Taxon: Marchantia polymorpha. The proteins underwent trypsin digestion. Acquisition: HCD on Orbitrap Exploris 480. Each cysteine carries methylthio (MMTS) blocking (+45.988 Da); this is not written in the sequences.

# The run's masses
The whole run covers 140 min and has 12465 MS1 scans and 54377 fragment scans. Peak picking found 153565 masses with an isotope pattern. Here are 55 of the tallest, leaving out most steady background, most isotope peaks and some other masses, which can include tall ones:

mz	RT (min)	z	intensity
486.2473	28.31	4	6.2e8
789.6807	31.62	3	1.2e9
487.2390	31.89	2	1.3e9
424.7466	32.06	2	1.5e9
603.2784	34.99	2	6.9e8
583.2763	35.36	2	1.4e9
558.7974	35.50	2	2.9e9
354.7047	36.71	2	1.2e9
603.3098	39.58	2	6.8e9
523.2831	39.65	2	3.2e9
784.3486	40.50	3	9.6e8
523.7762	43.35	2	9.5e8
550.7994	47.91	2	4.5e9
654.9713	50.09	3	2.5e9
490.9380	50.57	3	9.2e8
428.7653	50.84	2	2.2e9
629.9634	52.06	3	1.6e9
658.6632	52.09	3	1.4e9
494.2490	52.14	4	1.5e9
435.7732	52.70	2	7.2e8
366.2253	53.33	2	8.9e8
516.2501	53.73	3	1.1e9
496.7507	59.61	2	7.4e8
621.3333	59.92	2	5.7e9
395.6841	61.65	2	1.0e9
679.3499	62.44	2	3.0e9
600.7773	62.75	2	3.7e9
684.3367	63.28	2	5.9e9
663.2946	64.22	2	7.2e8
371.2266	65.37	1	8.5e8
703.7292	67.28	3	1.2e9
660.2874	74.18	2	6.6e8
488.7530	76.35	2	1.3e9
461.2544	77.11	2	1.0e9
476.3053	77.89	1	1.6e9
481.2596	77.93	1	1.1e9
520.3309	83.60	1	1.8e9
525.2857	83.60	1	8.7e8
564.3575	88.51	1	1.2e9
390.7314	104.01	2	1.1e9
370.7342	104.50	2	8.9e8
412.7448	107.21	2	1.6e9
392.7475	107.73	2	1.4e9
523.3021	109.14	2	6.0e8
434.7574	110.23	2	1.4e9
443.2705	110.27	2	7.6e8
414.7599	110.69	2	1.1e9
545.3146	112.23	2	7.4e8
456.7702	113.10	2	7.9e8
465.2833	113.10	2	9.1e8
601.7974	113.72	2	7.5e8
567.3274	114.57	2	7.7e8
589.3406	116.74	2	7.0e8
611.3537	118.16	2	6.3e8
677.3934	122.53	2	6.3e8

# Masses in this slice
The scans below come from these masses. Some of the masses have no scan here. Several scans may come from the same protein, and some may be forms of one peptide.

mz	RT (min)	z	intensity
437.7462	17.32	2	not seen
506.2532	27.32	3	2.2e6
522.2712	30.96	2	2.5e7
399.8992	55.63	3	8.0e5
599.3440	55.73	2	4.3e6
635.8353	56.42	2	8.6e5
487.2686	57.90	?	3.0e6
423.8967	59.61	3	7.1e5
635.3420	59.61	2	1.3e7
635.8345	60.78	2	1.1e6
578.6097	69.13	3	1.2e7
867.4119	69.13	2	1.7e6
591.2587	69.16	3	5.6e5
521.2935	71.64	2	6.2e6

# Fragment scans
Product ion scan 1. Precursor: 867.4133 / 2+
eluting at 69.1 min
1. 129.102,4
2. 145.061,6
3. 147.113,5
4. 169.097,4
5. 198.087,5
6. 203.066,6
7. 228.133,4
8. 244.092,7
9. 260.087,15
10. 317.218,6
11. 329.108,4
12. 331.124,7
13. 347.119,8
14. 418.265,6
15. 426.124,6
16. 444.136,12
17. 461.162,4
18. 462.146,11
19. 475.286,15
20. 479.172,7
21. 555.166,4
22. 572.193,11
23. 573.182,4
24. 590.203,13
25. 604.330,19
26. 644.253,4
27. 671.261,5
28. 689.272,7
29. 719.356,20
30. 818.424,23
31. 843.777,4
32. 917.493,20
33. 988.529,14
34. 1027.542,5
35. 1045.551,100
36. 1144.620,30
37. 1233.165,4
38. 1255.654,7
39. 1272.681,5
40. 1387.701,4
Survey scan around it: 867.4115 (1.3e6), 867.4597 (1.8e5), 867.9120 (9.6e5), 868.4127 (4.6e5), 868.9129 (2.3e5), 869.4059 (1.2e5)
Putative IDs: {"SGDSDQVGAVVDEGTGLK": "99%"}
From: RRM domain-containing protein (AXG93_203s1170, A0A176VK52)
Peak assignments:
y1-H2O 129.10
b2 145.06
y1 147.11
internal DS 203.07
internal QV 228.13
internal DQ 244.09
b3 260.09
y3 317.22
b4-H2O 329.11
internal SDQ 331.12
b4 347.12
y4 418.27
b5-H2O 444.14
b5 462.15
y5 475.29
b6-H2O 572.19
b6-NH3 573.18
b6 590.20
y6 604.33
b7-H2O 671.26
b7 689.27
y7 719.36
y8 818.42
y9 917.49
y10 988.53
y11-H2O 1027.54
y11 1045.55
y12 1144.62
y13-NH3 1255.65
y13 1272.68
y14 1387.70

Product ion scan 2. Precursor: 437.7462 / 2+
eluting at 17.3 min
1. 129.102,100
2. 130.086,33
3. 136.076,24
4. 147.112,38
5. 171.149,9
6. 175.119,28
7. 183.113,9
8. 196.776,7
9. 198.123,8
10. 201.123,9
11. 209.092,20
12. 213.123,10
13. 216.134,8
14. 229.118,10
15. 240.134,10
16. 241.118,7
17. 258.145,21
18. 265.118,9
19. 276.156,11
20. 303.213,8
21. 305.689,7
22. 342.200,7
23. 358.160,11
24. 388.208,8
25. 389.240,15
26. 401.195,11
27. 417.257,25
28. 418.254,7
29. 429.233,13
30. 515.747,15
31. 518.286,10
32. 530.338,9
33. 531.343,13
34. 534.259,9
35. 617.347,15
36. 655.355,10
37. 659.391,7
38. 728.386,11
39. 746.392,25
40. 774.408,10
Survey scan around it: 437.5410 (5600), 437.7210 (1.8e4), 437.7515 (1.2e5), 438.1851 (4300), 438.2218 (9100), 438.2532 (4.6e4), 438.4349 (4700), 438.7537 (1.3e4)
Putative IDs: {"KEVELEK": "99%"}
From: RRM domain-containing protein (AXG93_203s1170, A0A176VK52)
Peak assignments:
y1-H2O 129.10
y1-NH3 130.09
y1 147.11
b2-H2O 240.13
b2-NH3 241.12
b2 258.15
y2 276.16
internal VEL 342.20
internal EVE 358.16
y3 389.24
p-NH3^2 429.23
y4 518.29
y5 617.35
b6 728.39
y6 746.39

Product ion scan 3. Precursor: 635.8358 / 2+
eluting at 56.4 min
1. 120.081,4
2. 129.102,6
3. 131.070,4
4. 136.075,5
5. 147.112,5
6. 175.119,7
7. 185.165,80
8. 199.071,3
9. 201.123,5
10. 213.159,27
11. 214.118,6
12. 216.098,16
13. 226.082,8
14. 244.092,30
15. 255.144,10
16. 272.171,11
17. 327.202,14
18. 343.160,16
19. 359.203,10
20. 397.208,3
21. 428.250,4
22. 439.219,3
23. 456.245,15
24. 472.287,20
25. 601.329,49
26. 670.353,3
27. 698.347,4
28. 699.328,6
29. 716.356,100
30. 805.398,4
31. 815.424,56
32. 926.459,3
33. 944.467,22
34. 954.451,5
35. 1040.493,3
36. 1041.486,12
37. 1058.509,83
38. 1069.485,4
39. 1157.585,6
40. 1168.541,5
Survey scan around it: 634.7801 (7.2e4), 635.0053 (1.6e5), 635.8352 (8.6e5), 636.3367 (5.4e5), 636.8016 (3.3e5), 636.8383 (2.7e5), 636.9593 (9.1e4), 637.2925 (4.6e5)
Putative IDs: {"LVNEVN(deam)ELSPR": "99%"}
From: RRM domain-containing protein (AXG93_203s1170, A0A176VK52)
Peak assignments:
y1 175.12
a2 185.17
internal LS 201.12
b2 213.16
internal VN 214.12
internal NE-CO 216.10
internal NE-H2O 226.08
internal NE 244.09
y2-NH3 255.14
y2 272.17
b3 327.20
internal VNE 343.16
y3 359.20
a4 428.25
b4-NH3 439.22
b4 456.25
y4 472.29
y5 601.33
y6-H2O 698.35
y6-NH3 699.33
y6 716.36
y7 815.42
y8-H2O 926.46
y8 944.47
y9-H2O 1040.49
y9-NH3 1041.49
y9 1058.51
y10 1157.59

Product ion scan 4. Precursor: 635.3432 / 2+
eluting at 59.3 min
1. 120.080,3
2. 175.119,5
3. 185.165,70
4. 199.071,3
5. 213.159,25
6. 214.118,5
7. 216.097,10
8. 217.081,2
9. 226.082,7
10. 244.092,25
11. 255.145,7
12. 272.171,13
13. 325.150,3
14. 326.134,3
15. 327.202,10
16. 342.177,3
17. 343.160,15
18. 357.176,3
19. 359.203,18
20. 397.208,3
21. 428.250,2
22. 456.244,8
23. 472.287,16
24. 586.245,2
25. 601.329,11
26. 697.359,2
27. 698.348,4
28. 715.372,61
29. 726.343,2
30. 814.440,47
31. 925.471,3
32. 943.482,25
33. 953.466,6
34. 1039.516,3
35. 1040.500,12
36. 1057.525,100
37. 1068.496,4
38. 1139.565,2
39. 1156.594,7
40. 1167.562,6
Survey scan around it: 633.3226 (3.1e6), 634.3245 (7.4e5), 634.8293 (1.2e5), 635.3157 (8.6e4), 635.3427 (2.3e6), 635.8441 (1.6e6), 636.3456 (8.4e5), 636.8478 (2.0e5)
Relative to scan 3, this peptide measures about 0.99 Da lighter. Recurring here: that scan's b2, b3, b4, y1, y2, y3, y4 and y5. Shifted by that mass: that scan's y6 to 715.37, y7 to 814.44, y8 to 943.48, y9 to 1057.53, y10 to 1156.59.
Putative IDs: {"LVNEVNELSPR": "99%"}
From: RRM domain-containing protein (AXG93_203s1170, A0A176VK52)
Peak assignments:
y1 175.12
a2 185.17
b2 213.16
internal VN 214.12
internal NE-CO 216.10
internal NE-H2O 226.08
internal NE 244.09
y2-NH3 255.15
y2 272.17
internal VNE-H2O 325.15
b3 327.20
y3-NH3 342.18
internal VNE 343.16
internal NEL 357.18
y3 359.20
a4 428.25
b4 456.24
y4 472.29
y5 601.33
y6-H2O 697.36
y6-NH3 698.35
y6 715.37
y7 814.44
y8-H2O 925.47
y8 943.48
y9-H2O 1039.52
y9-NH3 1040.50
y9 1057.53
y10-NH3 1139.57
y10 1156.59

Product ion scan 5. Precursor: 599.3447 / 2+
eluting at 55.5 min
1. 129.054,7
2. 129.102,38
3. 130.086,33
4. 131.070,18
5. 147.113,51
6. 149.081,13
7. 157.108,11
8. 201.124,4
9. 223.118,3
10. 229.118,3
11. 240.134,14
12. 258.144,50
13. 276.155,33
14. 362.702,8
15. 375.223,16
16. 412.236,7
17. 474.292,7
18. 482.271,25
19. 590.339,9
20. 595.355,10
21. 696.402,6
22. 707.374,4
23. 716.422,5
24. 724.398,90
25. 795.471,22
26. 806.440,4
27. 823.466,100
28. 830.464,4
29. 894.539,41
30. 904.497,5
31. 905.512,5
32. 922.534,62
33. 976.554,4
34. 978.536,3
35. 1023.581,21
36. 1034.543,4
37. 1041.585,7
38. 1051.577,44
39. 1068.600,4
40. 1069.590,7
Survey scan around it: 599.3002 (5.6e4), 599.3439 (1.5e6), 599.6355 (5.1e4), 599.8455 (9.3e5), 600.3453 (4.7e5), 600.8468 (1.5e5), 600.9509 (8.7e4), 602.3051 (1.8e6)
Putative IDs: {"RPLDLEVVEK": "99%"}
From: RRM domain-containing protein (AXG93_203s1170, A0A176VK52)
Peak assignments:
y1-H2O 129.10
y1-NH3 130.09
y1 147.11
internal LD-CO 201.12
internal LD 229.12
y2-H2O 258.14
y2 276.16
b6^2 362.70
y3 375.22
b7^2 412.24
y4 474.29
b4 482.27
p-H2O^2 590.34
b5 595.36
a6 696.40
b6-NH3 707.37
y6 716.42
b6 724.40
a7 795.47
b7-NH3 806.44
b7 823.47
a8 894.54
b8-NH3 905.51
b8 922.53
a9 1023.58
b9-NH3 1034.54
y9 1041.59
b9 1051.58

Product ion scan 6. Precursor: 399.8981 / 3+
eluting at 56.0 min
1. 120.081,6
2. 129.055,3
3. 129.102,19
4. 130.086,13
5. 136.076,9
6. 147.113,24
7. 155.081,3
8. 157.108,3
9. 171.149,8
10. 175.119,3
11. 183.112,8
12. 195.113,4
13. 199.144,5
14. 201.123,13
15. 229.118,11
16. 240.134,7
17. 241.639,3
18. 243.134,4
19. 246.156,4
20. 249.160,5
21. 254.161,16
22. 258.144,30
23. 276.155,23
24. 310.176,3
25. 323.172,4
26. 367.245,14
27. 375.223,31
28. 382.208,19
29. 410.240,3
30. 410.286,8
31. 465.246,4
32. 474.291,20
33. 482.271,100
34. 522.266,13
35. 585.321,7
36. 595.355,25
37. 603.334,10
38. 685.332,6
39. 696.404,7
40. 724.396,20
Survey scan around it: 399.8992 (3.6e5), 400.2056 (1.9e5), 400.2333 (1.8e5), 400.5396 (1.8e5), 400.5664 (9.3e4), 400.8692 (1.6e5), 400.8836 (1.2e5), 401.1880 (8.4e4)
The same neutral mass as scan 5, at another charge and at about the same time. Recurring here: scan 5's b4, b5, b6, y1, y2, y3 and y4.
Putative IDs: {"RPLDLEVVEK": "99%"}
From: RRM domain-containing protein (AXG93_203s1170, A0A176VK52)
Peak assignments:
y1-H2O 129.10
y1-NH3 130.09
y1 147.11
internal VV-CO 171.15
b3-H2O^2 175.12
internal VV 199.14
internal LD-CO 201.12
internal LD 229.12
b4^2 241.64
internal LE 243.13
b2 254.16
y2-H2O 258.14
y2 276.16
b3 367.25
y3 375.22
b4-NH3 465.25
y4 474.29
b4 482.27
y5-H2O 585.32
b5 595.36
y5 603.33
a6 696.40
b6 724.40

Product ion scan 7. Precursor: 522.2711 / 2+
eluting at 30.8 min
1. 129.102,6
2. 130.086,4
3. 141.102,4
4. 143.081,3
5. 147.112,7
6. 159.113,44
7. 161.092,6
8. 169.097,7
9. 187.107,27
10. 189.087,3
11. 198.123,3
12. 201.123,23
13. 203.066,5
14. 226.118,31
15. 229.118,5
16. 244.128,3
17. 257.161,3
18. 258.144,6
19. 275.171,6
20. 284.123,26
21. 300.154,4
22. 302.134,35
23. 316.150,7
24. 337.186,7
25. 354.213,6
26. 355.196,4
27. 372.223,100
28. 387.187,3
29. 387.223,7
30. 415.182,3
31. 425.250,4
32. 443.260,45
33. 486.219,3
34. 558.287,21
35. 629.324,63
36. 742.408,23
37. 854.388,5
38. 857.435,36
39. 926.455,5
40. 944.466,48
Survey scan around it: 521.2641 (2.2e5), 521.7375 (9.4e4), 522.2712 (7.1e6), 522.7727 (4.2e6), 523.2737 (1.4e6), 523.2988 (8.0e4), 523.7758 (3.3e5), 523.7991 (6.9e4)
Putative IDs: {"VSDIADAPQK": "99%"}
From: RRM domain-containing protein (AXG93_203s1170, A0A176VK52)
Peak assignments:
y1-H2O 129.10
y1-NH3 130.09
y1 147.11
a2 159.11
b2-H2O 169.10
b2 187.11
internal PQ-CO 198.12
internal DI-CO 201.12
internal SD 203.07
internal PQ 226.12
internal DI 229.12
y2-H2O 257.16
y2-NH3 258.14
y2 275.17
b3-H2O 284.12
internal DIA 300.15
b3 302.13
internal SDI 316.15
y3-H2O 354.21
y3-NH3 355.20
y3 372.22
internal SDIA 387.19
internal DIAD 415.18
y4-H2O 425.25
y4 443.26
y5 558.29
y6 629.32
y7 742.41
y8 857.44
y9-H2O 926.46
y9 944.47

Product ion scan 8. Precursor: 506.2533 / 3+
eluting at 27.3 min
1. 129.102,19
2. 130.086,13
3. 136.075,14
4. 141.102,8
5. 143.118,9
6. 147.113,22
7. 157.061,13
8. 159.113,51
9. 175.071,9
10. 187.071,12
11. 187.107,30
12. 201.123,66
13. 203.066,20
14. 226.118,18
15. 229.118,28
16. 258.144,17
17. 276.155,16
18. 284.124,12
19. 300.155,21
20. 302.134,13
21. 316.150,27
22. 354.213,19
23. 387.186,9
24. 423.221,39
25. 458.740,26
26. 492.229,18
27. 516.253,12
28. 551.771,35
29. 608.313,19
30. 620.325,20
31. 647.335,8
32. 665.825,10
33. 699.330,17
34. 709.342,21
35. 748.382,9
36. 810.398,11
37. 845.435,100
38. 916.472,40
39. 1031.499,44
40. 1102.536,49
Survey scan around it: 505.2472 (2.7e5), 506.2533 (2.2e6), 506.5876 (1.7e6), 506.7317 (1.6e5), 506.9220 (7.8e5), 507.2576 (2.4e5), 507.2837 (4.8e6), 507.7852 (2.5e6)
Against scan 7, this peptide measures about 473.21 Da heavier. Shared peaks include scan 7's b2, b3 and y1. Shifted by that mass: scan 7's y2 to 748.38 (y6 here), y3 to 845.44 (y7 here), y4 to 916.47 (y8 here), y5 to 1031.50 (y9 here), y6 to 1102.54 (y10 here).
Putative IDs: {"VSDIADAPQKSEEK": "99%"}
From: RRM domain-containing protein (AXG93_203s1170, A0A176VK52)
Peak assignments:
y1-H2O 129.10
y1-NH3 130.09
y1 147.11
a2 159.11
internal SD-CO 175.07
internal AD 187.07
b2 187.11
internal DI-CO 201.12
internal SD 203.07
internal PQ 226.12
internal DI 229.12
y2-H2O 258.14
y2 276.16
b3-H2O 284.12
internal DIA 300.16
b3 302.13
internal SDI 316.15
internal PQK 354.21
y3-H2O 387.19
y7^2 423.22
y8^2 458.74
y4 492.23
y9^2 516.25
y10^2 551.77
y11^2 608.31
y5 620.33
y12^2 665.83
internal PQKSEE 699.33
y13^2 709.34
y6 748.38
y7 845.44
y8 916.47
y9 1031.50
y10 1102.54

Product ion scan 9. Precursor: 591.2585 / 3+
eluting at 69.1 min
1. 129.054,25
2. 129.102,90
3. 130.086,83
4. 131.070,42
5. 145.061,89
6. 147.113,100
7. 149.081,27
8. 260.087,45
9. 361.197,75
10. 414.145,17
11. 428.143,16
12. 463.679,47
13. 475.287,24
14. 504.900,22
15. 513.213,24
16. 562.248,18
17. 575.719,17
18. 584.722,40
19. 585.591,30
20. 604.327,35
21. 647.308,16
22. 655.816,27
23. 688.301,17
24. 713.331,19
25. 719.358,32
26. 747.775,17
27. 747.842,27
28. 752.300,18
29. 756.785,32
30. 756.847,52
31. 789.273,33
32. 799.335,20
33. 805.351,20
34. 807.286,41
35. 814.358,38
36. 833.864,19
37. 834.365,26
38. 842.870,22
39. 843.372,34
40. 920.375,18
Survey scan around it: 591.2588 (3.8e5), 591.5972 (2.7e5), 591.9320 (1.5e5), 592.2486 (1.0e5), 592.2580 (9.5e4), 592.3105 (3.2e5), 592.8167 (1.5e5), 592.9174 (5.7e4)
Putative IDs: {"SGDSDQVGAVVDEGTGLK with a calcium ion in place of two protons (+37.947 Da) (unlocalised)": "40%", "something else": "60%"}
From: RRM domain-containing protein (AXG93_203s1170, A0A176VK52), if the peptide is right
Peak assignments:
y1-H2O 129.10
y1-NH3 130.09
b2 145.06
y1 147.11
b3 260.09
y5 475.29
y15^3 504.90
y17^3 562.25
y6 604.33
y14^2 713.33
y7 719.36
y15-H2O^2 747.84
y15^2 756.85
y16-H2O^2 805.35
y16^2 814.36
y17-H2O^2 833.86
y17-H2O^2 13C 834.37
y17^2 842.87
y17^2 13C 843.37

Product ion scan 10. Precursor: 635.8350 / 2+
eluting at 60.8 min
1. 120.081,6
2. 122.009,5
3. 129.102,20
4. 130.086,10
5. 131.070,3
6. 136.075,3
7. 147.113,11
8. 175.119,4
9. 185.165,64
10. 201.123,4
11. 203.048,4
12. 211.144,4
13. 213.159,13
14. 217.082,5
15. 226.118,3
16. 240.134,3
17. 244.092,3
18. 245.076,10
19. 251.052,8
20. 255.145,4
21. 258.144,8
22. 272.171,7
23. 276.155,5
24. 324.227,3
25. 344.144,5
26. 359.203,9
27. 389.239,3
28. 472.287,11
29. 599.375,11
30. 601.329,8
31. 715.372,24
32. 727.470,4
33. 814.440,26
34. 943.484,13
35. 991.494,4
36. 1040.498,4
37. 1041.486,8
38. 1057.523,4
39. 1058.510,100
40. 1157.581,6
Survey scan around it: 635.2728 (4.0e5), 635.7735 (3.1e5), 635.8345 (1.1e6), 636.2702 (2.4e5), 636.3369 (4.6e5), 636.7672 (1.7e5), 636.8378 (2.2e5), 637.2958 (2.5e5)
Same precursor as scan 3, but 4 min later. A modification may sit on another residue here, which would move the fragments between the two sites. Shared peaks include that scan's b2, y1, y2, y3, y4, y5, y9 and y10.
Putative IDs: {"LVN(deam)EVNELSPR": "99%"}
From: RRM domain-containing protein (AXG93_203s1170, A0A176VK52)
Peak assignments:
y1 175.12
a2 185.17
internal LS 201.12
b2 213.16
internal N(deam)E-CO 217.08
internal NE 244.09
internal N(deam)E 245.08
y2-NH3 255.15
y2 272.17
internal VN(deam)E 344.14
y3 359.20
y4 472.29
y5 601.33
y6 715.37
y7 814.44
y8 943.48
y9-H2O 1040.50
y9-NH3 1041.49
y9 1058.51
y10 1157.58

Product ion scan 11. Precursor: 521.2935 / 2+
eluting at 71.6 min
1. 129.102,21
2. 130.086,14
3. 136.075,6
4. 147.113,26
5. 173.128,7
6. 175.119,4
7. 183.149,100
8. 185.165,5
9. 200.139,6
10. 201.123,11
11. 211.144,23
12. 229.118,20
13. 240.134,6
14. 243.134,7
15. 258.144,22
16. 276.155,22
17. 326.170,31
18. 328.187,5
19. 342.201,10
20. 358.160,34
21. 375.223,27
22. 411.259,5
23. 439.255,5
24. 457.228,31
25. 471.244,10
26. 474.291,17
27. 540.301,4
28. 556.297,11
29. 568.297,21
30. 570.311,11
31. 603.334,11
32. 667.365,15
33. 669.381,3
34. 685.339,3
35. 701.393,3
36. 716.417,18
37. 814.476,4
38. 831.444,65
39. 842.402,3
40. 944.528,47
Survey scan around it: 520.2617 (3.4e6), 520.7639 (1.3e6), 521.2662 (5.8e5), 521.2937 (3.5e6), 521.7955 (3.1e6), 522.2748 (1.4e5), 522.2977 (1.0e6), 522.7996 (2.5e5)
Against scan 6, this peptide measures about 156.10 Da lighter. Recurring here: that scan's y1, y2, y3, y4 and y5. Moved by the same mass: scan 6's b3 to 211.14 (b2 here), b4 to 326.17 (b3 here), b5 to 439.26 (b4 here), b6 to 568.30 (b5 here).
Putative IDs: {"PLDLEVVEK": "99%"}
From: RRM domain-containing protein (AXG93_203s1170, A0A176VK52)
Peak assignments:
y1-H2O 129.10
y1-NH3 130.09
y1 147.11
a2 183.15
internal LD-CO 201.12
b2 211.14
internal LD 229.12
internal LE 243.13
y2-H2O 258.14
y2 276.16
b3 326.17
internal EVV 328.19
internal LDL 342.20
internal DLE 358.16
y3 375.22
a4 411.26
b4 439.26
internal DLEV 457.23
internal LDLE 471.24
y4 474.29
a5 540.30
b5 568.30
y5 603.33
b6 667.37
y6 716.42
y7 831.44
y8 944.53

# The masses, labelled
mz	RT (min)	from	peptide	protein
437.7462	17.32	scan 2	KEVELEK	RRM domain-containing protein (A0A176VK52)
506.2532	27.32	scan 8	VSDIADAPQKSEEK	RRM domain-containing protein (A0A176VK52)
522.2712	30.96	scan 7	VSDIADAPQK	RRM domain-containing protein (A0A176VK52)
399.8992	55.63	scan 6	RPLDLEVVEK	RRM domain-containing protein (A0A176VK52)
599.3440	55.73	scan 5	RPLDLEVVEK	RRM domain-containing protein (A0A176VK52)
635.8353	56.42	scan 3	LVNEVN(deam)ELSPR	RRM domain-containing protein (A0A176VK52)
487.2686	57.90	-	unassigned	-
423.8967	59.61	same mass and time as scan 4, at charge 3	LVNEVNELSPR	RRM domain-containing protein (A0A176VK52)
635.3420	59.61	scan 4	LVNEVNELSPR	RRM domain-containing protein (A0A176VK52)
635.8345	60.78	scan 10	LVN(deam)EVNELSPR	RRM domain-containing protein (A0A176VK52)
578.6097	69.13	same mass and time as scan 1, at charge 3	SGDSDQVGAVVDEGTGLK	RRM domain-containing protein (A0A176VK52)
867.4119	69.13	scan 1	SGDSDQVGAVVDEGTGLK	RRM domain-containing protein (A0A176VK52)
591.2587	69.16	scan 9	SGDSDQVGAVVDEGTGLK with a calcium ion in place of two protons (+37.947 Da) (unlocalised) (only a guess)	RRM domain-containing protein (A0A176VK52), if the peptide is right
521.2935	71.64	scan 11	PLDLEVVEK	RRM domain-containing protein (A0A176VK52)

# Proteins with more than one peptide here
- Scans 1, 2, 3, 4, 5, 6, 7, 8, 10 and 11: 7 peptides of RRM domain-containing protein (AXG93_203s1170, A0A176VK52). These scans cover residues 245-262, 265-274, 281-305 and 317-323 of its 697 residues. Scan 9 may belong here too.